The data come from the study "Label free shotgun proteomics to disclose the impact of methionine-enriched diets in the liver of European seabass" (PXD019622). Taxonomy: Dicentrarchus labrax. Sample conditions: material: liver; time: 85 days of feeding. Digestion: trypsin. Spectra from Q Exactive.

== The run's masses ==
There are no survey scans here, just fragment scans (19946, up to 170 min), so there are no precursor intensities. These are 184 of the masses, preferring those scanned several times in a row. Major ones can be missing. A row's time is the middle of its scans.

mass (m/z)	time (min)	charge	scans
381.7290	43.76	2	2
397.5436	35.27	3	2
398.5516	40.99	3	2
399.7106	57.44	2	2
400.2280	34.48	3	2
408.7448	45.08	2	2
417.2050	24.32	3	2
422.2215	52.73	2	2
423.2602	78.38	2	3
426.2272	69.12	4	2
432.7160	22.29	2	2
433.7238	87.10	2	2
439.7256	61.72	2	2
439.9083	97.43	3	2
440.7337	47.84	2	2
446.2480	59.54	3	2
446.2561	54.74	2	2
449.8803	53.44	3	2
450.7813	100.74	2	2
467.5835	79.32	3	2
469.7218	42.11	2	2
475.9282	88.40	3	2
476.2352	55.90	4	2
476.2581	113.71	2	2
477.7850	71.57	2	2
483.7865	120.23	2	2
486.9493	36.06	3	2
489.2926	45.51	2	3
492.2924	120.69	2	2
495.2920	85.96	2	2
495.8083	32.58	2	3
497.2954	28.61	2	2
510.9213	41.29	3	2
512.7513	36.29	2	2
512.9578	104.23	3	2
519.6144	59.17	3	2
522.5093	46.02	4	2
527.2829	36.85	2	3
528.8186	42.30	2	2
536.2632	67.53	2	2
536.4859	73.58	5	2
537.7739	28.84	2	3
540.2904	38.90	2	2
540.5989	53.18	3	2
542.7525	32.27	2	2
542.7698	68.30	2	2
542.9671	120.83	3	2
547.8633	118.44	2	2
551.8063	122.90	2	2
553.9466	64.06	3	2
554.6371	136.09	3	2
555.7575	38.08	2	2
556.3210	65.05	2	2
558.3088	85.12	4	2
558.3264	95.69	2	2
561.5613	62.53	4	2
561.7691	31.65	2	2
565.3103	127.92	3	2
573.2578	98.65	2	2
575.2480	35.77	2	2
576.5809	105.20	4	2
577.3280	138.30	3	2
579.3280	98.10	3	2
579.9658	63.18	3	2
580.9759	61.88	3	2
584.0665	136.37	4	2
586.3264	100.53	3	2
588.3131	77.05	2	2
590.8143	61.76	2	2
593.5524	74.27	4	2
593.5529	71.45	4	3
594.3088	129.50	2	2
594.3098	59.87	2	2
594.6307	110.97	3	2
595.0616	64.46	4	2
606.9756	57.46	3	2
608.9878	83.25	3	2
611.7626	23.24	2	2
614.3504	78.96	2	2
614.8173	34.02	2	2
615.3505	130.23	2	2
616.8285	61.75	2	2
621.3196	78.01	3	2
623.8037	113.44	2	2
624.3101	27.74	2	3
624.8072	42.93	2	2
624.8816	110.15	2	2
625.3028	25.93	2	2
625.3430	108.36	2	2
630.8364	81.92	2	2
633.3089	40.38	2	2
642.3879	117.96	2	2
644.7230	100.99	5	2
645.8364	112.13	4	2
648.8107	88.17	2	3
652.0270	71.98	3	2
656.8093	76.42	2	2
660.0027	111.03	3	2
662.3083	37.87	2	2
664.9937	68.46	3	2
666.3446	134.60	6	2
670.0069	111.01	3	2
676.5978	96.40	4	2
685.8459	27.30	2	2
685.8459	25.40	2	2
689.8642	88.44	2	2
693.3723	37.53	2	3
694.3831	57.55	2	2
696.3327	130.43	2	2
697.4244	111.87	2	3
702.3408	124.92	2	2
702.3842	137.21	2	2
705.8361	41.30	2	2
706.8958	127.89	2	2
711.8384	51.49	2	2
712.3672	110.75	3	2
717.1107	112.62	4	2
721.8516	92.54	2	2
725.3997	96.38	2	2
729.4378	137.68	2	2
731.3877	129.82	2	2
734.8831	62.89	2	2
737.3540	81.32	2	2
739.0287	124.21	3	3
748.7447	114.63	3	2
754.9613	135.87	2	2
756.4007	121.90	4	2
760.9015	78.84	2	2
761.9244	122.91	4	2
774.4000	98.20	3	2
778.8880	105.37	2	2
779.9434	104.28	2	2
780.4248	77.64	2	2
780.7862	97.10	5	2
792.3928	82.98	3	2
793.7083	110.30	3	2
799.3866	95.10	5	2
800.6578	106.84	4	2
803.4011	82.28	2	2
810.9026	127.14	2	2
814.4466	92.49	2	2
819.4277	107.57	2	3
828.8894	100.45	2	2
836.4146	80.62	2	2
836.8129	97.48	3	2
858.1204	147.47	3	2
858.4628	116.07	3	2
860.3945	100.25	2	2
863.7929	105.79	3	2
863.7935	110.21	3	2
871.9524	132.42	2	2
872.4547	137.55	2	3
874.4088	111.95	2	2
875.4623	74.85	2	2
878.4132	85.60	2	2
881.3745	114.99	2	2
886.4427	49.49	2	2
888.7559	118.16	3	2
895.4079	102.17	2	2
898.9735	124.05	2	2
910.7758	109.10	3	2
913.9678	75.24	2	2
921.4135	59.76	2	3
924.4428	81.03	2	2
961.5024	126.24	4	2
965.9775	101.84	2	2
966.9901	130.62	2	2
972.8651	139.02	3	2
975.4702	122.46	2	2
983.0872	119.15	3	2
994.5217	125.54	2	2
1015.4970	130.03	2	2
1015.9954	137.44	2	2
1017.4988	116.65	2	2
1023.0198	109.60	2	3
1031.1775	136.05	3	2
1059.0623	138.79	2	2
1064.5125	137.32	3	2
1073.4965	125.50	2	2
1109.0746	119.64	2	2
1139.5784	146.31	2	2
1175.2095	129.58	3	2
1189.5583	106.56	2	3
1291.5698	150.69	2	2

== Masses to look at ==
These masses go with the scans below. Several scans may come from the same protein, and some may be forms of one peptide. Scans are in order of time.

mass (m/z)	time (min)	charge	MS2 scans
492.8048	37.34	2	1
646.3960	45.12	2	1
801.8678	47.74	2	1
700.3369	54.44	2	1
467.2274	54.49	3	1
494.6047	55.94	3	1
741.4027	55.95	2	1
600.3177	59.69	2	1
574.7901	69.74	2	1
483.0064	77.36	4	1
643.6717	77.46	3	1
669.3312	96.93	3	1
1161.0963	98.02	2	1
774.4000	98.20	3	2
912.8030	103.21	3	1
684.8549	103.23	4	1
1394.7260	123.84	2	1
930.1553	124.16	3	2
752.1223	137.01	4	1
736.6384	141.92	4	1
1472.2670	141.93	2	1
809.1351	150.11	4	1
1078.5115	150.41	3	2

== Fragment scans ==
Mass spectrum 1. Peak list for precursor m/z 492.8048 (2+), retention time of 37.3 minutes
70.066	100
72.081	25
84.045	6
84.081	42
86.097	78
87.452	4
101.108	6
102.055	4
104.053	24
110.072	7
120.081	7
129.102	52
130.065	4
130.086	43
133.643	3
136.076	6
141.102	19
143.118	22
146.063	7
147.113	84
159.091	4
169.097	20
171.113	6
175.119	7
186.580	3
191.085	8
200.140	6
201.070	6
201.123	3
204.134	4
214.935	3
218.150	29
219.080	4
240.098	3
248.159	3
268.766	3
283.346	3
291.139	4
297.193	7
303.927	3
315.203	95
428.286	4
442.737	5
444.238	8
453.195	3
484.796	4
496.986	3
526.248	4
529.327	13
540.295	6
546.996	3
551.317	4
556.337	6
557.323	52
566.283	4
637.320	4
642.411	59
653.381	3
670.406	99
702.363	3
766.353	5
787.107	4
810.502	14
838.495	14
Fragment annotation:
* 147.113 = y1
* 218.150 = y2
* 315.203 = y3
* 428.286 = y4
* 444.238 = b4
* 557.323 = b5
* 670.406 = b6
* 838.495 = b8
* 129.102 = y1-H2O
* 130.086 = y1-NH3
* 200.140 = y2-H2O
* 201.123 = y2-NH3
* 297.193 = y3-H2O
* 540.295 = b5-NH3
* 653.381 = b6-NH3
* 529.327 = a5
* 642.411 = a6
* 810.502 = a8
* 141.102 = PA-CO internal
* 143.118 = GL-CO internal
* 169.097 = PA internal
* 171.113 = GL internal
* 70.066 = P immonium
* 72.081 = V immonium
* 84.081 = K-NH3 immonium
* 86.097 = L/I immonium
* 101.108 = K immonium
* 104.053 = M immonium
Shortlist:
- RVMGLLPAK, 99%

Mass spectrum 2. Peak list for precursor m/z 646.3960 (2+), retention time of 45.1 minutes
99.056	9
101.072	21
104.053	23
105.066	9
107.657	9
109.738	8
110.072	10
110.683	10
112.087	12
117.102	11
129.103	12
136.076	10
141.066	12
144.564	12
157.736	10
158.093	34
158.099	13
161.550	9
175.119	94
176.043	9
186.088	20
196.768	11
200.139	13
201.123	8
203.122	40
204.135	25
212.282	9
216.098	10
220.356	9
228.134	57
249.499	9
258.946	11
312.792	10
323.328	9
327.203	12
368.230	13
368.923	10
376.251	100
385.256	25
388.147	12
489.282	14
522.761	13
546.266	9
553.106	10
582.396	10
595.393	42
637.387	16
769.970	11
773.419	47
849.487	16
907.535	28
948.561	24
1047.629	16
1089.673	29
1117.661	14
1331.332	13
Fragment annotation:
* 175.119 = y1
* 385.256 = y3
* 595.393 = y5
* 376.251 = y6++
* 228.134 = b2
* 327.203 = b3
* 907.535 = b8
* 158.093 = y1-NH3
* 368.230 = y3-NH3
* 849.487 = y7-NH3
* 948.561 = y8-NH3
* 1047.629 = y9-NH3
* 200.139 = a2
* 637.387 = parent-H2O++
* 101.072 = Q immonium
* 112.087 = R-NH3 immonium
Shortlist:
- VQVVDRPIPIR, 99%

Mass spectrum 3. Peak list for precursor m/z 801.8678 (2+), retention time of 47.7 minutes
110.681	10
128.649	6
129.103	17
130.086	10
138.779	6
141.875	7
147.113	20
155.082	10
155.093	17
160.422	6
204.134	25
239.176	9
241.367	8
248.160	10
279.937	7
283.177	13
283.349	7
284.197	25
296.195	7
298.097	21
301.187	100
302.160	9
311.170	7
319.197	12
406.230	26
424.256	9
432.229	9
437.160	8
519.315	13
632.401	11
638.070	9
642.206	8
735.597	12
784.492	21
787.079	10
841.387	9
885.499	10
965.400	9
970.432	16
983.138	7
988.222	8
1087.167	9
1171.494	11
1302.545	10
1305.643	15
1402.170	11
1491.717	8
Fragment annotation:
* 147.113 = y1
* 204.134 = y2
* 301.187 = y3
* 432.229 = y4
* 1305.643 = y12
* 298.097 = b2
* 841.387 = b7
* 970.432 = b8
* 1302.545 = b11
* 129.103 = y1-H2O
* 130.086 = y1-NH3
* 283.177 = y3-H2O
Shortlist:
- HC[Carbamidomethyl]LDTTLENSMPGK, 99%

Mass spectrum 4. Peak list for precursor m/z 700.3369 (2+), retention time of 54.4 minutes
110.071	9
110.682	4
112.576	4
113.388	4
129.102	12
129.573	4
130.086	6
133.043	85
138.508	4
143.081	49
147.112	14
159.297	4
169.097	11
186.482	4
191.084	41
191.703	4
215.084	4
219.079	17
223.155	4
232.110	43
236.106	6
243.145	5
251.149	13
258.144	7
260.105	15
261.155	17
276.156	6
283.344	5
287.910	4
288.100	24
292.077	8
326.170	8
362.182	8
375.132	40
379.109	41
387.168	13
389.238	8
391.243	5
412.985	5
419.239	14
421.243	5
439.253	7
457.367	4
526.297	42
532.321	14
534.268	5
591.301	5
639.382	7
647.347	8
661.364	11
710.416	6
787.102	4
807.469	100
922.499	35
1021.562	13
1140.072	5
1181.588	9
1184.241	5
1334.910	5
Fragment annotation:
* 147.112 = y1
* 276.156 = y2
* 389.238 = y3
* 526.297 = y4
* 639.382 = y5
* 710.416 = y6
* 807.469 = y7
* 922.499 = y8
* 1021.562 = y9
* 1181.588 = y10
* 591.301 = y10++
* 219.079 = b2
* 379.109 = b3
* 129.102 = y1-H2O
* 130.086 = y1-NH3
* 258.144 = y2-H2O
* 191.084 = a2
* 169.097 = PA internal
* 223.155 = IH-CO internal
* 232.110 = C[Carbamidomethyl]V-CO internal
* 251.149 = IH internal
* 260.105 = C[Carbamidomethyl]V internal
* 292.077 = MC[Carbamidomethyl] internal
* 375.132 = C[Carbamidomethyl]VD internal
* 419.239 = PAIH internal
* 532.321 = PAIHL internal
* 661.364 = PAIHLE internal
* 110.071 = H immonium
* 133.043 = C(cam) immonium
Shortlist:
- SMC[Carbamidomethyl]VDPAIHLEK, 99%

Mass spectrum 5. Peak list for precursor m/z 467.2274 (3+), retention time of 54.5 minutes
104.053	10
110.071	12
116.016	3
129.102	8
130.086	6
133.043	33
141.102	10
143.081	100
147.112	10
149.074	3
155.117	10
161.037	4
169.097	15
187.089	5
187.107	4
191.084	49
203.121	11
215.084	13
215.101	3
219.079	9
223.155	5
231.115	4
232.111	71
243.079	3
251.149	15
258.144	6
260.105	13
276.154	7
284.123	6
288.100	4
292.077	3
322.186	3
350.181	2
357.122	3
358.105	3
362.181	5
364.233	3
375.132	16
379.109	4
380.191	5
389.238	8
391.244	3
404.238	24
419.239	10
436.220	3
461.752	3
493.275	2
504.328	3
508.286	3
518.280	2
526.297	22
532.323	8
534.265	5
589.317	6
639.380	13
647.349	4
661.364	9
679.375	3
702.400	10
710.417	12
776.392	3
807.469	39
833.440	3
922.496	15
Same neutral mass as scan 4, in a different charge state and at about the same time. Recurring here: that scan's y1, y2, y3, y4, y5, y6, y7 and y8.
Fragment annotation:
* 147.112 = y1
* 276.154 = y2
* 389.238 = y3
* 526.297 = y4
* 639.380 = y5
* 710.417 = y6
* 807.469 = y7
* 404.238 = y7++
* 922.496 = y8
* 461.752 = y8++
* 219.079 = b2
* 379.109 = b3
* 129.102 = y1-H2O
* 130.086 = y1-NH3
* 258.144 = y2-H2O
* 508.286 = y4-H2O
* 191.084 = a2
* 284.123 = DPA internal
* 322.186 = AIH internal
* 362.181 = HLE-H2O internal
* 364.233 = IHL internal
* 375.132 = C[Carbamidomethyl]VD internal
* 380.191 = HLE internal
* 419.239 = PAIH internal
* 493.275 = IHLE internal
* 532.323 = PAIHL internal
* 661.364 = PAIHLE internal
* 104.053 = M immonium
* 110.071 = H immonium
* 133.043 = C(cam) immonium
Shortlist:
- SMC[Carbamidomethyl]VDPAIHLEK, 99%

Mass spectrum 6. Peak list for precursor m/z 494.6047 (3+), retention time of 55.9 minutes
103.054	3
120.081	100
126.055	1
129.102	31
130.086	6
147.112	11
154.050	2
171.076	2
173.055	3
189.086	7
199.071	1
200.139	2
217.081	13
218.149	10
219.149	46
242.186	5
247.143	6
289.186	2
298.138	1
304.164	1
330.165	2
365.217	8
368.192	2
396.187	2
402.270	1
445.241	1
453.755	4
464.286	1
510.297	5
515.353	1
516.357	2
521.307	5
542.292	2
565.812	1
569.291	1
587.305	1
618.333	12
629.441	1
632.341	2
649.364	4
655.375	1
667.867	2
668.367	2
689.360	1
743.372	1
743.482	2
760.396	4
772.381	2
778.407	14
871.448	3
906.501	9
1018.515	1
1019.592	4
Fragment annotation:
* 147.112 = y1
* 218.149 = y2
* 365.217 = y3
* 464.286 = y4
* 521.307 = y5
* 649.364 = y6
* 778.407 = y7
* 906.501 = y8
* 453.755 = y8++
* 1019.592 = y9
* 510.297 = y9++
* 618.333 = y11++
* 667.867 = y12++
* 247.143 = b2
* 1018.515 = b9
* 129.102 = y1-H2O
* 130.086 = y1-NH3
* 200.139 = y2-H2O
* 632.341 = y6-NH3
* 760.396 = y7-H2O
* 445.241 = y8-NH3++
* 565.812 = y10-H2O++
* 219.149 = a2
* 189.086 = SE-CO internal
* 199.071 = SE-H2O internal
* 217.081 = SE internal
* 242.186 = LK internal
* 304.164 = GVF internal
* 330.165 = SEL internal
* 120.081 = F immonium
* 668.367 = y12++ 13C
Shortlist:
- FVSELKEQGVFAK, 99%

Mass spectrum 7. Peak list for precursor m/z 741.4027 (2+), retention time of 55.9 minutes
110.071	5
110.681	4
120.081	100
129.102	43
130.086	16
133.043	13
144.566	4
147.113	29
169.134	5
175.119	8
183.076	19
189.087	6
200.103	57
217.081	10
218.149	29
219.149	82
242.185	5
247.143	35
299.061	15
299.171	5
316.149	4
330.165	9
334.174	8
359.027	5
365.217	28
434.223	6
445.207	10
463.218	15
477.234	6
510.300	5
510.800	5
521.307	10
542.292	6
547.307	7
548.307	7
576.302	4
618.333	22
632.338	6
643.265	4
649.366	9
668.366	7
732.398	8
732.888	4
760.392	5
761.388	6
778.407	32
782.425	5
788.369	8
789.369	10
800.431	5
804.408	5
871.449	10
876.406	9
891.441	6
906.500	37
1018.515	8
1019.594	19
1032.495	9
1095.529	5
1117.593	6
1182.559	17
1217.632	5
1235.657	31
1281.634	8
The same neutral mass as scan 6, in a different charge state and at about the same time. Shared peaks include scan 6's y3, y5, y6, y7, y8, y9, y9++ and y11++.
Fragment annotation:
* 147.113 = y1
* 218.149 = y2
* 365.217 = y3
* 521.307 = y5
* 649.366 = y6
* 778.407 = y7
* 906.500 = y8
* 1019.594 = y9
* 510.300 = y9++
* 1235.657 = y11
* 618.333 = y11++
* 247.143 = b2
* 334.174 = b3
* 463.218 = b4
* 576.302 = b5
* 1018.515 = b9
* 1117.593 = b10
* 129.102 = y1-H2O
* 130.086 = y1-NH3
* 632.338 = y6-NH3
* 760.392 = y7-H2O
* 761.388 = y7-NH3
* 445.207 = b4-H2O
* 219.149 = a2
* 548.307 = a5
* 732.398 = parent-H2O++
* 732.888 = parent-NH3++
* 189.087 = SE-CO internal
* 217.081 = SE internal
* 242.185 = LK internal
* 316.149 = VSE internal
* 330.165 = SEL internal
* 120.081 = F immonium
* 510.800 = y9++ 13C
Shortlist:
- FVSELKEQGVFAK, 99%

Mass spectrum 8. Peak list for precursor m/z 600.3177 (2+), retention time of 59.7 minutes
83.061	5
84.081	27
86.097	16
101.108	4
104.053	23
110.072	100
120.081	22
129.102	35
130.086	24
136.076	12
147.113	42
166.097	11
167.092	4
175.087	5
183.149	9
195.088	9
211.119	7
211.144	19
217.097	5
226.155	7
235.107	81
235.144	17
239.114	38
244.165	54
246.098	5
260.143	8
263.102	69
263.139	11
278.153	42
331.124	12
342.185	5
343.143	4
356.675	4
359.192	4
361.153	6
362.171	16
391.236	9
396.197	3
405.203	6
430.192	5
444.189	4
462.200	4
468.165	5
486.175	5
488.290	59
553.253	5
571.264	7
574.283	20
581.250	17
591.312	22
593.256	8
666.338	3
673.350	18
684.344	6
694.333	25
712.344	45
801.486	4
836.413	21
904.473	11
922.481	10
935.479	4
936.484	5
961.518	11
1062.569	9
Fragment annotation:
* 147.113 = y1
* 278.153 = y2
* 391.236 = y3
* 488.290 = y4
* 801.486 = y7
* 961.518 = y8
* 1062.569 = y9
* 239.114 = b2
* 486.175 = b4
* 712.344 = b6
* 356.675 = b6++
* 405.203 = b7++
* 922.481 = b8
* 129.102 = y1-H2O
* 130.086 = y1-NH3
* 260.143 = y2-H2O
* 468.165 = b4-H2O
* 581.250 = b5-H2O
* 694.333 = b6-H2O
* 396.197 = b7-H2O++
* 904.473 = b8-H2O
* 211.119 = a2
* 591.312 = parent-H2O++
* 183.149 = LP-CO internal
* 211.144 = LP internal
* 342.185 = PLM internal
* 343.143 = C[Carbamidomethyl]SI-H2O internal
* 361.153 = C[Carbamidomethyl]SI internal
* 462.200 = TC[Carbamidomethyl]SI internal
* 84.081 = K-NH3 immonium
* 86.097 = L/I immonium
* 101.108 = K immonium
* 104.053 = M immonium
* 110.072 = H immonium
Shortlist:
- HTC[Carbamidomethyl]SILPLMK, 99%
Probably mixed in: DFVYVSQDPK, 2+, precursor 599.29. Ions: y2 244.165, b2 263.102, y3 359.192, b3 362.171, y5 574.283, y6 673.350, y7 836.413, y8 935.479

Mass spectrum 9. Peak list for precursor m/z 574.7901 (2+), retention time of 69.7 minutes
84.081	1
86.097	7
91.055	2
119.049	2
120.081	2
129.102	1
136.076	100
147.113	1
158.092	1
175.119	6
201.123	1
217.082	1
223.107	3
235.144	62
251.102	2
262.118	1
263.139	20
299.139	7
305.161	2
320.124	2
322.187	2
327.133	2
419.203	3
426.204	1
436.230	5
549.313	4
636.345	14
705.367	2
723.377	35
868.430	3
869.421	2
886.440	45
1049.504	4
Fragment annotation:
* 175.119 = y1
* 322.187 = y2
* 436.230 = y3
* 549.313 = y4
* 636.345 = y5
* 723.377 = y6
* 886.440 = y7
* 1049.504 = y8
* 263.139 = b2
* 426.204 = b3
* 158.092 = y1-NH3
* 305.161 = y2-NH3
* 419.203 = y3-NH3
* 705.367 = y6-H2O
* 868.430 = y7-H2O
* 869.421 = y7-NH3
* 235.144 = a2
* 201.123 = SL internal
* 223.107 = YS-CO internal
* 251.102 = YS internal
* 262.118 = NF internal
* 299.139 = YY-CO internal
* 327.133 = YY internal
* 86.097 = L/I immonium
* 120.081 = F immonium
* 136.076 = Y immonium
Shortlist:
- VYYSSLNFR, 99%

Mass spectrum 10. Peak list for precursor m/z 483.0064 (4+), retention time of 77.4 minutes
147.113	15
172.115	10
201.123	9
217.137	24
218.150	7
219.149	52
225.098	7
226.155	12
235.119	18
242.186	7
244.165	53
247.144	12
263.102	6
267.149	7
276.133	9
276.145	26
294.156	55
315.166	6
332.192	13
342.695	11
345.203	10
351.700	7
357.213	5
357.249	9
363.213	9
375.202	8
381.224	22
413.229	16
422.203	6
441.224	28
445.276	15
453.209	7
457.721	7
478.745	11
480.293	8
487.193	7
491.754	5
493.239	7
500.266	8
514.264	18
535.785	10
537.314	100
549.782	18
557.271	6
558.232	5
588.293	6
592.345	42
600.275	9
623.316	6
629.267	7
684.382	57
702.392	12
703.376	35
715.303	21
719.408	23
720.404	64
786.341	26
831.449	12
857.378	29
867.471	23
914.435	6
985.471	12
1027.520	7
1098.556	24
Fragment annotation:
* 147.113 = y1
* 244.165 = y2
* 381.224 = y3
* 480.293 = y4
* 537.314 = y5
* 684.382 = y6
* 342.695 = y6++
* 831.449 = y7
* 242.186 = b2
* 357.213 = b3
* 478.745 = b8++
* 1027.520 = b9
* 514.264 = b9++
* 1098.556 = b10
* 549.782 = b10++
* 623.316 = b11++
* 226.155 = y2-H2O
* 363.213 = y3-H2O
* 294.156 = GVH internal
* 441.224 = FGVH internal
* 453.209 = DISH internal
* 487.193 = SHFD internal
Shortlist:
- LKDISHFDAAFFGVHPK, 99%
Probably mixed in: VFQFLNAK, 2+, precursor 483.77. Ions: y2 218.150, b2 247.144, y3 332.192, b3 375.202, y4 445.276, y5 592.345, y6 720.404, y7 867.471

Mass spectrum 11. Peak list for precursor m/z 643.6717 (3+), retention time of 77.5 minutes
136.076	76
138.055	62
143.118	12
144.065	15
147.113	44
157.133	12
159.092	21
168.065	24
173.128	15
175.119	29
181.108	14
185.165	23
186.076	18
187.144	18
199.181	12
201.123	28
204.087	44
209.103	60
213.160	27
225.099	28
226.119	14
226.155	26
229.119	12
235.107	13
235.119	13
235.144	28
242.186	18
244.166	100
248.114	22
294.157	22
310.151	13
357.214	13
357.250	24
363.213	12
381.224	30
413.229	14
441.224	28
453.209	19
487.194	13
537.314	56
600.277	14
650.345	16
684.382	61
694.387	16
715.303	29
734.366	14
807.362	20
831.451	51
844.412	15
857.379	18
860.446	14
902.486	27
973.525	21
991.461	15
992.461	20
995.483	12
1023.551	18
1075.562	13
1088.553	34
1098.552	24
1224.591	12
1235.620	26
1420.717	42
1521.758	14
Same neutral mass as scan 10, in a different charge state and at about the same time. The peaks in common include scan 10's b3, b10, y1, y2, y3, y5, y6 and y7.
Fragment annotation:
* 147.113 = y1
* 244.166 = y2
* 381.224 = y3
* 537.314 = y5
* 684.382 = y6
* 831.451 = y7
* 902.486 = y8
* 973.525 = y9
* 1088.553 = y10
* 1235.620 = y11
* 844.412 = y15++
* 242.186 = b2
* 357.214 = b3
* 694.387 = b6
* 1098.552 = b10
* 226.155 = y2-H2O
* 363.213 = y3-H2O
* 294.157 = GVH internal
* 441.224 = FGVH internal
* 453.209 = DISH internal
* 487.194 = SHFD internal
Shortlist:
- LKDISHFDAAFFGVHPK, 99%

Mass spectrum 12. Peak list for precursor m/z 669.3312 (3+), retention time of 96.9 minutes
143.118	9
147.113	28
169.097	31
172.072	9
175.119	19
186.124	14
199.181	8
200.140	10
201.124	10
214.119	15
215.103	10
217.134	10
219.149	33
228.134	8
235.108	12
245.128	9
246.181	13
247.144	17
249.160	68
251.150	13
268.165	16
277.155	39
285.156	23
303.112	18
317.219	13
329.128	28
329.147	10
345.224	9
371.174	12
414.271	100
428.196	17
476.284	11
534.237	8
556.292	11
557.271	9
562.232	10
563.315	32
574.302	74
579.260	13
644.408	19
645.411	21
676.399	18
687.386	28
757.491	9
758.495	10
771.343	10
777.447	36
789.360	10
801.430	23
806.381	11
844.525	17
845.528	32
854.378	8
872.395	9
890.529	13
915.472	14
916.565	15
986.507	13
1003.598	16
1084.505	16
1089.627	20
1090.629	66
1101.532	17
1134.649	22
Fragment annotation:
* 147.113 = y1
* 246.181 = y2
* 317.219 = y3
* 414.271 = y4
* 574.302 = y5
* 687.386 = y6
* 801.430 = y7
* 915.472 = y8
* 986.507 = y9
* 1101.532 = y10
* 277.155 = b2
* 579.260 = b5
* 806.381 = b7
* 557.271 = y5-NH3
* 1084.505 = y10-NH3
* 562.232 = b5-NH3
* 789.360 = b7-NH3
* 249.160 = a2
* 268.165 = PAV internal
* 285.156 = NGI internal
* 303.112 = MNG internal
* 329.128 = C[Carbamidomethyl]PA internal
* 329.147 = NVD internal
* 371.174 = IC[Carbamidomethyl]P internal
* 428.196 = C[Carbamidomethyl]PAV internal
Shortlist:
- IYMNGINVDANNIC[Carbamidomethyl]PAVK, 99%
Probably mixed in: IHYENNTPFLTISSITR, 3+, precursor 669.35. Ions: y1 175.119, b2 251.150, y4 476.284, y5 563.315, y6 676.399, b6 771.343, y7 777.447, b7 872.395, y8 890.529, y10 1134.649

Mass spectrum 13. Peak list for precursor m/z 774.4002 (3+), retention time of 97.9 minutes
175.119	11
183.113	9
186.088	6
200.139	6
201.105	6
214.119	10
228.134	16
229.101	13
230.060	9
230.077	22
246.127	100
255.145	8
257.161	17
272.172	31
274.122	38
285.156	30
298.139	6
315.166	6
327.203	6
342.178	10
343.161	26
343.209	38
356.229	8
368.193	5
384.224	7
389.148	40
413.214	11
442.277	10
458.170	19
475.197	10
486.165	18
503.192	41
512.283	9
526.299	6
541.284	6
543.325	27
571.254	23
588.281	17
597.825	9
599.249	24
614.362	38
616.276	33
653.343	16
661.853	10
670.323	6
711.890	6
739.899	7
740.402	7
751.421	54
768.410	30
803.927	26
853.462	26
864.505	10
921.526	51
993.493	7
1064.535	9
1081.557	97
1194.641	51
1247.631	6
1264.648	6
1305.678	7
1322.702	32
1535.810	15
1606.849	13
Fragment annotation:
* 175.119 = y1
* 272.172 = y2
* 343.209 = y3
* 442.277 = y4
* 543.325 = y5
* 614.362 = y6
* 751.421 = y7
* 864.505 = y8
* 921.526 = y9
* 1081.557 = y10
* 541.284 = y10++
* 1194.641 = y11
* 597.825 = y11++
* 1322.702 = y12
* 661.853 = y12++
* 739.899 = y14++
* 1535.810 = y15
* 768.410 = y15++
* 1606.849 = y16
* 803.927 = y16++
* 853.462 = y17++
* 274.122 = b2
* 389.148 = b3
* 503.192 = b4
* 616.276 = b5
* 255.145 = y2-NH3
* 526.299 = y5-NH3
* 1064.535 = y10-NH3
* 1305.678 = y12-NH3
* 653.343 = y12-NH3++
* 486.165 = b4-NH3
* 599.249 = b5-NH3
* 246.127 = a2
* 475.197 = a4
* 588.281 = a5
* 186.088 = AGG internal
* 200.139 = NI-CO internal
* 214.119 = GGV internal
* 228.134 = NI internal
* 230.077 = DN internal
* 285.156 = GVQ internal
* 327.203 = NIV internal
* 342.178 = GGVQ internal
* 343.161 = LDN internal
* 740.402 = y14++ 13C
Shortlist:
- C[Carbamidomethyl]LDNIVAGGVQIC[Carbamidomethyl]GLHATVAPR, 99%

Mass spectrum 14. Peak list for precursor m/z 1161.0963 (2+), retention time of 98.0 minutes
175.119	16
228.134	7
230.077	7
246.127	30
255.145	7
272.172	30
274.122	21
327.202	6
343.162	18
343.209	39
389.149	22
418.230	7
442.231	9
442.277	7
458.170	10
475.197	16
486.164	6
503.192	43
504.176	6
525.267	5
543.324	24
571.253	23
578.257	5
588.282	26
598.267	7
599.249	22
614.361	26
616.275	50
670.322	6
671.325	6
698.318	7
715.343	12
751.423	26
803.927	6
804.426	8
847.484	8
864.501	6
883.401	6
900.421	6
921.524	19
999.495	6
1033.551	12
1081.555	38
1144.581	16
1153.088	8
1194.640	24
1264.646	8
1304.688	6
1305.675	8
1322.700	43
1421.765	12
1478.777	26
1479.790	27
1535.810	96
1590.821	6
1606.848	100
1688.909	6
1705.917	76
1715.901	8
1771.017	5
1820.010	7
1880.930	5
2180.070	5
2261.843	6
Same neutral mass as scan 13, in a different charge state and at about the same time. Recurring here: scan 13's y8, y9, y10, y11, y12, y15, y16 and y16++.
Fragment annotation:
* 175.119 = y1
* 272.172 = y2
* 343.209 = y3
* 442.277 = y4
* 543.324 = y5
* 614.361 = y6
* 751.423 = y7
* 864.501 = y8
* 921.524 = y9
* 1081.555 = y10
* 1194.640 = y11
* 1322.700 = y12
* 1421.765 = y13
* 1478.777 = y14
* 1535.810 = y15
* 1606.848 = y16
* 803.927 = y16++
* 1705.917 = y17
* 274.122 = b2
* 389.149 = b3
* 503.192 = b4
* 616.275 = b5
* 715.343 = b6
* 900.421 = b9
* 999.495 = b10
* 255.145 = y2-NH3
* 847.484 = y8-NH3
* 1304.688 = y12-H2O
* 1305.675 = y12-NH3
* 486.164 = b4-NH3
* 598.267 = b5-H2O
* 599.249 = b5-NH3
* 698.318 = b6-NH3
* 883.401 = b9-NH3
* 246.127 = a2
* 475.197 = a4
* 588.282 = a5
* 228.134 = NI internal
* 230.077 = DN internal
* 327.202 = NIV internal
* 343.162 = LDN internal
* 442.231 = DNIV internal
* 804.426 = y16++ 13C
* 1479.790 = y14 13C
Shortlist:
- C[Carbamidomethyl]LDNIVAGGVQIC[Carbamidomethyl]GLHATVAPR, 99%

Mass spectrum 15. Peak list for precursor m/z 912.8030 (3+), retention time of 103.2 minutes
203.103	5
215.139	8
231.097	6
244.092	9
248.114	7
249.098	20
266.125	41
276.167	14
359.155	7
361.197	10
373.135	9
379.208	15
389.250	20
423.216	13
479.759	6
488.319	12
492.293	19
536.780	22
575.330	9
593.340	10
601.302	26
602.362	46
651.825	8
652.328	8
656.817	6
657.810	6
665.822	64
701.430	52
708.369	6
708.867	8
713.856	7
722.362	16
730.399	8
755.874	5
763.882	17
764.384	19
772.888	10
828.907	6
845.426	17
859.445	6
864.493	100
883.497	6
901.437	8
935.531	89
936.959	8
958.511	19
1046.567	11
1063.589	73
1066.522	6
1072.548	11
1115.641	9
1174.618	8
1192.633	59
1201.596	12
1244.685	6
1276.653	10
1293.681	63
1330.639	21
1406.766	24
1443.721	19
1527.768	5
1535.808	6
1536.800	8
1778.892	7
Fragment annotation:
* 276.167 = y2
* 389.250 = y3
* 488.319 = y4
* 602.362 = y5
* 701.430 = y6
* 864.493 = y7
* 935.531 = y8
* 1063.589 = y9
* 1192.633 = y10
* 1293.681 = y11
* 1406.766 = y12
* 1535.808 = y13
* 1778.892 = y15
* 266.125 = b2
* 379.208 = b3
* 492.293 = b4
* 593.340 = b5
* 730.399 = b6
* 845.426 = b7
* 423.216 = b7++
* 958.511 = b8
* 479.759 = b8++
* 1072.548 = b9
* 536.780 = b9++
* 1201.596 = b10
* 601.302 = b10++
* 1330.639 = b11
* 665.822 = b11++
* 1443.721 = b12
* 722.362 = b12++
* 772.888 = b13++
* 901.437 = b15++
* 936.959 = b16++
* 1046.567 = y9-NH3
* 1174.618 = y10-H2O
* 1276.653 = y11-NH3
* 248.114 = b2-H2O
* 249.098 = b2-NH3
* 361.197 = b3-H2O
* 575.330 = b5-H2O
* 656.817 = b11-H2O++
* 713.856 = b12-NH3++
* 763.882 = b13-H2O++
* 203.103 = TE-CO internal
* 215.139 = IT internal
* 231.097 = TE internal
* 244.092 = NE internal
* 359.155 = TEQ internal
* 373.135 = NEE internal
* 764.384 = b13-H2O++ 13C
* 1536.800 = y13 13C
Shortlist:
- HQLITHDLNEELTEQAYVNVLTR, 99%

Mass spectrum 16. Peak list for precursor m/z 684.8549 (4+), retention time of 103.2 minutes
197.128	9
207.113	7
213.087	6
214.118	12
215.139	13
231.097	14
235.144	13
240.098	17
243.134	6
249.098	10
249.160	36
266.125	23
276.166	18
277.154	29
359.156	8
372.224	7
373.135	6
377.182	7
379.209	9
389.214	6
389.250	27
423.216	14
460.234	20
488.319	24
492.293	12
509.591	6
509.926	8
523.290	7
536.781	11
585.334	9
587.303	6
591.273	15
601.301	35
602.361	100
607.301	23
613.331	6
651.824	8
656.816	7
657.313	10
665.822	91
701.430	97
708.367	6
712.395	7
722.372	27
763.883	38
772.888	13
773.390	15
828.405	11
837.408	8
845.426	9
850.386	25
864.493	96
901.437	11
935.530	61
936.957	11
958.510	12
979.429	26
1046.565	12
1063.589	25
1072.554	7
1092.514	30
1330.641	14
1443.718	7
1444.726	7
The same neutral mass as scan 15, in a different charge state and at about the same time. Recurring here: scan 15's y2, y3, y4, y5, y6, y7, y8 and y9.
Fragment annotation:
* 276.166 = y2
* 389.250 = y3
* 488.319 = y4
* 602.361 = y5
* 701.430 = y6
* 864.493 = y7
* 935.530 = y8
* 1063.589 = y9
* 266.125 = b2
* 379.209 = b3
* 492.293 = b4
* 845.426 = b7
* 423.216 = b7++
* 958.510 = b8
* 1072.554 = b9
* 536.781 = b9++
* 601.301 = b10++
* 1330.641 = b11
* 665.822 = b11++
* 1443.718 = b12
* 772.888 = b13++
* 837.408 = b14++
* 901.437 = b15++
* 936.957 = b16++
* 372.224 = y3-NH3
* 585.334 = y5-NH3
* 1046.565 = y9-NH3
* 523.290 = y9-H2O++
* 249.098 = b2-NH3
* 712.395 = b6-H2O
* 828.405 = b7-NH3
* 656.816 = b11-H2O++
* 657.313 = b11-NH3++
* 763.883 = b13-H2O++
* 197.128 = IT-H2O internal
* 213.087 = TE-H2O internal
* 214.118 = VN internal
* 215.139 = IT internal
* 231.097 = TE internal
* 243.134 = EL internal
* 359.156 = TEQ internal
* 373.135 = NEE internal
* 377.182 = YVN internal
* 773.390 = b13++ 13C
* 1444.726 = b12 13C
Shortlist:
- HQLITHDLNEELTEQAYVNVLTR, 99%

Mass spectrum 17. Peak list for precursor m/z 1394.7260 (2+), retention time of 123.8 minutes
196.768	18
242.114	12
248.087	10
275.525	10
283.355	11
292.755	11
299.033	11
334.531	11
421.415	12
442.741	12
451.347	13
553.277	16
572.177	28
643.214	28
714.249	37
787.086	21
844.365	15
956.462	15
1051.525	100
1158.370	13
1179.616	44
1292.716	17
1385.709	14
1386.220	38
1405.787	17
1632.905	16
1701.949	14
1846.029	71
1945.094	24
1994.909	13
Fragment annotation:
* 553.277 = y4
* 1051.525 = y9
* 1179.616 = y10
* 1292.716 = y11
* 1405.787 = y12
* 1632.905 = y14
* 1846.029 = y17
* 1945.094 = y18
* 844.365 = b8
* 572.177 = b5-NH3
* 643.214 = b6-NH3
* 714.249 = b7-NH3
* 1385.709 = parent-H2O++
* 1386.220 = parent-NH3++
Shortlist:
- QGQC[Carbamidomethyl]DAALVGGVNLLLKPNTSVQFMK, 90%

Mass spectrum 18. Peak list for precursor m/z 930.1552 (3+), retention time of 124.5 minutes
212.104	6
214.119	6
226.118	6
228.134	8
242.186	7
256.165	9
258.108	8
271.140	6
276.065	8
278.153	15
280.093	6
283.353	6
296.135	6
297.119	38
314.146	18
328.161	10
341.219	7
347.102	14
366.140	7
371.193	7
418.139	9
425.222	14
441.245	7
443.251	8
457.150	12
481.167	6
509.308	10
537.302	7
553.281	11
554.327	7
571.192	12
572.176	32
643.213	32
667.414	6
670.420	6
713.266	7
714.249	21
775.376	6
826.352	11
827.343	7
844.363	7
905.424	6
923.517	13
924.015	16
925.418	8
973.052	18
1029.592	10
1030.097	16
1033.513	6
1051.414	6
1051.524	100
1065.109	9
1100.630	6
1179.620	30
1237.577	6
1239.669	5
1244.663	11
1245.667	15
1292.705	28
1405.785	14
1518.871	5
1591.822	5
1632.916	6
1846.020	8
Same neutral mass as scan 17, at another charge. Shared peaks include that scan's b8, y4, y9, y10, y11, y12, y14 and y17.
Fragment annotation:
* 278.153 = y2
* 425.222 = y3
* 553.281 = y4
* 1051.524 = y9
* 1179.620 = y10
* 1292.705 = y11
* 1405.785 = y12
* 1518.871 = y13
* 1632.916 = y14
* 1846.020 = y17
* 923.517 = y17++
* 973.052 = y18++
* 1029.592 = y19++
* 1065.109 = y20++
* 1100.630 = y21++
* 314.146 = b3
* 844.363 = b8
* 1033.513 = y9-H2O
* 296.135 = b3-H2O
* 297.119 = b3-NH3
* 457.150 = b4-NH3
* 571.192 = b5-H2O
* 572.176 = b5-NH3
* 643.213 = b6-NH3
* 713.266 = b7-H2O
* 714.249 = b7-NH3
* 826.352 = b8-H2O
* 827.343 = b8-NH3
* 925.418 = b9-H2O
* 1591.822 = b16-H2O
* 212.104 = PN internal
* 214.119 = VN internal
* 228.134 = NL internal
* 242.186 = LK internal
* 256.165 = AAL internal
* 258.108 = DAA internal
* 271.140 = GVN internal
* 276.065 = C[Carbamidomethyl]D internal
* 328.161 = GGVN internal
* 341.219 = NLL internal
* 347.102 = C[Carbamidomethyl]DA internal
* 371.193 = DAAL internal
* 418.139 = C[Carbamidomethyl]DAA internal
* 441.245 = KPNT internal
* 924.015 = y17++ 13C
* 1030.097 = y19++ 13C
Shortlist:
- QGQC[Carbamidomethyl]DAALVGGVNLLLKPNTSVQFMK, 99%

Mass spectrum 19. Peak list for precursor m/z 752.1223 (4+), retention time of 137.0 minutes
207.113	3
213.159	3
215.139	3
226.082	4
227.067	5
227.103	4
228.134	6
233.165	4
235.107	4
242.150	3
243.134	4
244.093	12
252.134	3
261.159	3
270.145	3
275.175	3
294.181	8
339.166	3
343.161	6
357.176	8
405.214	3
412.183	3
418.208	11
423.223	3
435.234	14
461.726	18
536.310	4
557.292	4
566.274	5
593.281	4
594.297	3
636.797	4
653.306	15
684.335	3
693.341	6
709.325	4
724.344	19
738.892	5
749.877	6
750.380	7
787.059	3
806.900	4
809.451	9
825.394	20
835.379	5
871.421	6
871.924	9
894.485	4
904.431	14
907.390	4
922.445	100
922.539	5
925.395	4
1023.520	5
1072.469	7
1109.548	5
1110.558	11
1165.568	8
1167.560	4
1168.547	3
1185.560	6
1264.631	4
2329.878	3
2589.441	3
Fragment annotation:
* 435.234 = y3
* 566.274 = y4
* 653.306 = y5
* 724.344 = y6
* 825.394 = y7
* 922.445 = y8
* 461.726 = y8++
* 1165.568 = y11
* 1264.631 = y12
* 594.297 = b6
* 709.325 = b7
* 925.395 = b9
* 1072.469 = b10
* 1185.560 = b11
* 593.281 = b11++
* 636.797 = b12++
* 693.341 = b13++
* 749.877 = b14++
* 806.900 = b15++
* 871.421 = b16++
* 418.208 = y3-NH3
* 904.431 = y8-H2O
* 907.390 = b9-H2O
* 684.335 = b13-H2O++
* 207.113 = SF-CO internal
* 226.082 = NE-H2O internal
* 228.134 = LN internal
* 233.165 = FL-CO internal
* 235.107 = SF internal
* 244.093 = NE internal
* 252.134 = PTA-H2O internal
* 261.159 = FL internal
* 270.145 = PTA internal
* 339.166 = LNE-H2O internal
* 343.161 = NEV internal
* 357.176 = LNE internal
* 750.380 = b14++ 13C
* 871.924 = b16++ 13C
Shortlist:
- GKEHAADESFLSLLNEVSGVPTASMPYR, 99%

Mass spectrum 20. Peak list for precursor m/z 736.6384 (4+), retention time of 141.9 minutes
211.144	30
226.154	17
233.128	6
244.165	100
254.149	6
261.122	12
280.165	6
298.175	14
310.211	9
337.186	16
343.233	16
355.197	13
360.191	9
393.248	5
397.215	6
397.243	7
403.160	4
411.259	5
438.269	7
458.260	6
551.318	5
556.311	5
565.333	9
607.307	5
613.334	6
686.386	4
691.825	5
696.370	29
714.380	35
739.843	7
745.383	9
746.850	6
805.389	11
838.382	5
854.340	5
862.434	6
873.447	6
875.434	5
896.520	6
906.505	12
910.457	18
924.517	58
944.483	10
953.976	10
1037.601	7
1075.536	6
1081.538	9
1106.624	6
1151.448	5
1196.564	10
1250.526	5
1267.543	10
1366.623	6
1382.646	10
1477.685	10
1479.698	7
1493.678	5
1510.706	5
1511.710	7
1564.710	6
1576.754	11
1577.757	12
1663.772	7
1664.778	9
Fragment annotation:
* 244.165 = y2
* 343.233 = y3
* 458.260 = y4
* 745.383 = y6
* 873.447 = y7
* 944.483 = y8
* 1081.538 = y9
* 1196.564 = y10
* 1382.646 = y11
* 691.825 = y11++
* 1510.706 = y12
* 805.389 = y13++
* 910.457 = y15++
* 607.307 = y15+++
* 953.976 = y16++
* 261.122 = b2
* 360.191 = b3
* 556.311 = b5
* 613.334 = b6
* 714.380 = b7
* 924.517 = b9
* 1037.601 = b10
* 226.154 = y2-H2O
* 1493.678 = y12-NH3
* 746.850 = y12-H2O++
* 696.370 = b7-H2O
* 906.505 = b9-H2O
* 1106.624 = b11-H2O
* 233.128 = a2
* 686.386 = a7
* 896.520 = a9
* 211.144 = PL internal
* 254.149 = PVG internal
* 280.165 = ISP-H2O internal
* 298.175 = ISP internal
* 310.211 = PLV internal
* 355.197 = PVGT internal
* 393.248 = PVPV internal
* 397.243 = SPLV internal
* 403.160 = TWD internal
* 411.259 = PLIS internal
* 438.269 = PLVQ internal
* 551.318 = PVPVGT internal
* 565.333 = PVGTPL internal
* 1511.710 = y12 13C
Shortlist:
- YPVPVGTPLISPLVQWDHAQTWDVPK, 98%

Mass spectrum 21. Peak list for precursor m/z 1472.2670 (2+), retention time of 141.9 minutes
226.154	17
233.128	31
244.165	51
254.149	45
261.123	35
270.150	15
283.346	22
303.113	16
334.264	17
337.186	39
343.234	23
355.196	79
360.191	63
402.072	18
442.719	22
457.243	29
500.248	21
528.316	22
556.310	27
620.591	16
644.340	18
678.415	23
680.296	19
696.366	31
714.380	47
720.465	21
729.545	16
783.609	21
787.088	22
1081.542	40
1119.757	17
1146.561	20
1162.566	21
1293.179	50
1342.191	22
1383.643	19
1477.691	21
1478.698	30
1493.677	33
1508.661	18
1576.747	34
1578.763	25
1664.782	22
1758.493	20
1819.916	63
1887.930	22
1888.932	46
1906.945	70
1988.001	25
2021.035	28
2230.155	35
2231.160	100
The same neutral mass as scan 20, at another charge and at about the same time. Shared peaks include scan 20's b2, b3, b5, b7, y2, y3 and y9.
Fragment annotation:
* 244.165 = y2
* 343.234 = y3
* 644.340 = y5
* 1081.542 = y9
* 1819.916 = y15
* 1906.945 = y16
* 2230.155 = y19
* 261.123 = b2
* 360.191 = b3
* 457.243 = b4
* 556.310 = b5
* 714.380 = b7
* 226.154 = y2-H2O
* 1493.677 = y12-NH3
* 1888.932 = y16-H2O
* 696.366 = b7-H2O
* 233.128 = a2
* 528.316 = a5
* 254.149 = PVG internal
* 355.196 = PVGT internal
Shortlist:
- YPVPVGTPLISPLVQWDHAQTWDVPK, 90%

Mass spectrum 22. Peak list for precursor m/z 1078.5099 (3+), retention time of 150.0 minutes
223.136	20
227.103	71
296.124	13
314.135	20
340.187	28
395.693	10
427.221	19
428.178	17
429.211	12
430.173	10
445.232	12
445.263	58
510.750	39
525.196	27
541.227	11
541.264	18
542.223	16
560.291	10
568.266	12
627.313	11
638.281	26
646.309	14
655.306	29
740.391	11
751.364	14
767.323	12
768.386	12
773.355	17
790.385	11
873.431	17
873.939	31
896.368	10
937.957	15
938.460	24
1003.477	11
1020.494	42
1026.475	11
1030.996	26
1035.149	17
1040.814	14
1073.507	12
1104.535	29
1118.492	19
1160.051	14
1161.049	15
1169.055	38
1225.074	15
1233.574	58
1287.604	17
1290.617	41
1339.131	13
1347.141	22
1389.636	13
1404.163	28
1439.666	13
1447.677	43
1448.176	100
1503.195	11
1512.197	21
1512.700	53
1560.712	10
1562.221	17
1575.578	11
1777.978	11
Fragment annotation:
* 445.263 = y3
* 223.136 = y3++
* 560.291 = y4
* 790.385 = y6
* 395.693 = y6++
* 445.232 = y7++
* 1020.494 = y8
* 510.750 = y8++
* 568.266 = y9++
* 646.309 = y11++
* 873.431 = y15++
* 937.957 = y16++
* 1030.996 = y17++
* 1104.535 = y18++
* 1169.055 = y19++
* 1233.574 = y20++
* 1347.141 = y22++
* 1404.163 = y23++
* 1447.677 = y24++
* 1512.197 = y25++
* 1560.712 = y26++
* 1040.814 = y26+++
* 340.187 = b3
* 427.221 = b4
* 541.264 = b5
* 655.306 = b6
* 768.386 = b7
* 1026.475 = b9
* 773.355 = y6-NH3
* 1003.477 = y8-NH3
* 1118.492 = y9-NH3
* 1160.051 = y19-H2O++
* 1225.074 = y20-NH3++
* 1503.195 = y25-H2O++
* 638.281 = b6-NH3
* 751.364 = b7-NH3
* 627.313 = a6
* 740.391 = a7
* 227.103 = PE internal
* 296.124 = PES-H2O internal
* 314.135 = PES internal
* 428.178 = PESN internal
* 429.211 = SNNL internal
* 430.173 = WEN internal
* 542.223 = PESNN internal
* 873.939 = y15++ 13C
* 938.460 = y16++ 13C
* 1448.176 = y24++ 13C
* 1512.700 = y25++ 13C
Shortlist:
- LPESNNLEEFWENLLNGVDMVTEDNRR, 99%

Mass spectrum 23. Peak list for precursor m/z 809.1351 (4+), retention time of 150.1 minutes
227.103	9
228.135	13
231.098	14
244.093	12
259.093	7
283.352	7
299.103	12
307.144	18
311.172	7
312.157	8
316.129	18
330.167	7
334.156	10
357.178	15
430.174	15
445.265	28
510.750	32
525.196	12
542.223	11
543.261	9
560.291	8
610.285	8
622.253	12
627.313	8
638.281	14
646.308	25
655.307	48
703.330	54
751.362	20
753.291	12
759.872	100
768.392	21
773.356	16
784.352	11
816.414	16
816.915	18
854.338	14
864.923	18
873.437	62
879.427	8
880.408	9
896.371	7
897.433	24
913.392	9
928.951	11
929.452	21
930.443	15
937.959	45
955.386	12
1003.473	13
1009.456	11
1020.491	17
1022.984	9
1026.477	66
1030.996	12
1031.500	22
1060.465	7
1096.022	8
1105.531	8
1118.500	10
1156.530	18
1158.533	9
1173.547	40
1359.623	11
The same neutral mass as scan 22, in a different charge state and at about the same time. Recurring here: scan 22's y3, y4, y8, y8++, y11++, y15++, y16++ and y17++.
Fragment annotation:
* 445.265 = y3
* 560.291 = y4
* 1020.491 = y8
* 510.750 = y8++
* 646.308 = y11++
* 703.330 = y12++
* 759.872 = y13++
* 816.414 = y14++
* 873.437 = y15++
* 937.959 = y16++
* 1030.996 = y17++
* 655.307 = b6
* 768.392 = b7
* 897.433 = b8
* 1026.477 = b9
* 1173.547 = b10
* 1359.623 = b11
* 543.261 = y4-NH3
* 773.356 = y6-NH3
* 1003.473 = y8-NH3
* 1118.500 = y9-NH3
* 864.923 = y15-NH3++
* 928.951 = y16-H2O++
* 929.452 = y16-NH3++
* 1096.022 = y18-NH3++
* 638.281 = b6-NH3
* 751.362 = b7-NH3
* 879.427 = b8-H2O
* 880.408 = b8-NH3
* 1009.456 = b9-NH3
* 627.313 = a6
* 227.103 = PE internal
* 228.135 = NL internal
* 231.098 = TE internal
* 244.093 = EN internal
* 259.093 = EE internal
* 312.157 = VTE-H2O internal
* 316.129 = WE internal
* 330.167 = VTE internal
* 334.156 = FW internal
* 357.178 = NLE internal
* 430.174 = WEN internal
* 542.223 = PESNN internal
* 816.915 = y14++ 13C
* 1031.500 = y17++ 13C
Shortlist:
- LPESNNLEEFWENLLNGVDMVTEDNRR, 95%
- PLESNNLEEFWENLLNGVDMVTEDNRR, 5%

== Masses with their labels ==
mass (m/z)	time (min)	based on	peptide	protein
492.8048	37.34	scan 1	RVMGLLPAK	Fatty acid synthase (A0A8P4GFA7)
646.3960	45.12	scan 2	VQVVDRPIPIR	Fatty acid synthase (A0A8P4GFA7)
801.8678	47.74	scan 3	HC[Carbamidomethyl]LDTTLENSMPGK	Fatty acid synthase (A0A8P4GFA7)
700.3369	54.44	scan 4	SMC[Carbamidomethyl]VDPAIHLEK	Fatty acid synthase (A0A8P4GFA7)
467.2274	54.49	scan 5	SMC[Carbamidomethyl]VDPAIHLEK	Fatty acid synthase (A0A8P4GFA7)
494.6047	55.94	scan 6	FVSELKEQGVFAK	Fatty acid synthase (A0A8P4GFA7)
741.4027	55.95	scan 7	FVSELKEQGVFAK	Fatty acid synthase (A0A8P4GFA7)
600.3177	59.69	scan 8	HTC[Carbamidomethyl]SILPLMK	Fatty acid synthase (A0A8P4GFA7)
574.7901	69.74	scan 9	VYYSSLNFR	Fatty acid synthase (A0A8P4GFA7)
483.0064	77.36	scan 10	LKDISHFDAAFFGVHPK	Fatty acid synthase (A0A8P4GFA7)
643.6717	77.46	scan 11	LKDISHFDAAFFGVHPK	Fatty acid synthase (A0A8P4GFA7)
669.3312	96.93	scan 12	IYMNGINVDANNIC[Carbamidomethyl]PAVK	Fatty acid synthase (A0A8P4GFA7)
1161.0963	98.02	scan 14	C[Carbamidomethyl]LDNIVAGGVQIC[Carbamidomethyl]GLHATVAPR	Fatty acid synthase (A0A8P4GFA7)
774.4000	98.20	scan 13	C[Carbamidomethyl]LDNIVAGGVQIC[Carbamidomethyl]GLHATVAPR	Fatty acid synthase (A0A8P4GFA7)
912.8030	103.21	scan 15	HQLITHDLNEELTEQAYVNVLTR	Fatty acid synthase (A0A8P4GFA7)
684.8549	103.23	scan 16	HQLITHDLNEELTEQAYVNVLTR	Fatty acid synthase (A0A8P4GFA7)
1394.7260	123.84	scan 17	QGQC[Carbamidomethyl]DAALVGGVNLLLKPNTSVQFMK	Fatty acid synthase (A0A8P4GFA7)
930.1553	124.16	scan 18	QGQC[Carbamidomethyl]DAALVGGVNLLLKPNTSVQFMK	Fatty acid synthase (A0A8P4GFA7)
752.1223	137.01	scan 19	GKEHAADESFLSLLNEVSGVPTASMPYR	Fatty acid synthase (A0A8P4GFA7)
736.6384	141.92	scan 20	YPVPVGTPLISPLVQWDHAQTWDVPK	Fatty acid synthase (A0A8P4GFA7)
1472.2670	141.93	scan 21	YPVPVGTPLISPLVQWDHAQTWDVPK	Fatty acid synthase (A0A8P4GFA7)
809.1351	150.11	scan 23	LPESNNLEEFWENLLNGVDMVTEDNRR	Fatty acid synthase (A0A8P4GFA7)
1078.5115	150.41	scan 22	LPESNNLEEFWENLLNGVDMVTEDNRR	Fatty acid synthase (A0A8P4GFA7)

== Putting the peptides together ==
- Scans 1, 2, 3, 4, 5, 6, 7, 8, 9, 10, 11, 12, 13, 14, 15, 16, 17, 18, 19, 20, 21, 22 and 23: 15 peptides of Fatty acid synthase (A0A8P4GFA7). These scans cover residues 13-39, 54-70, 177-202, 374-384, 441-468, 661-673, 777-786, 803-846, 1058-1069, 1087-1108, 1234-1247, 1526-1548, 1576-1584 and 1622-1630 of its 2517 residues.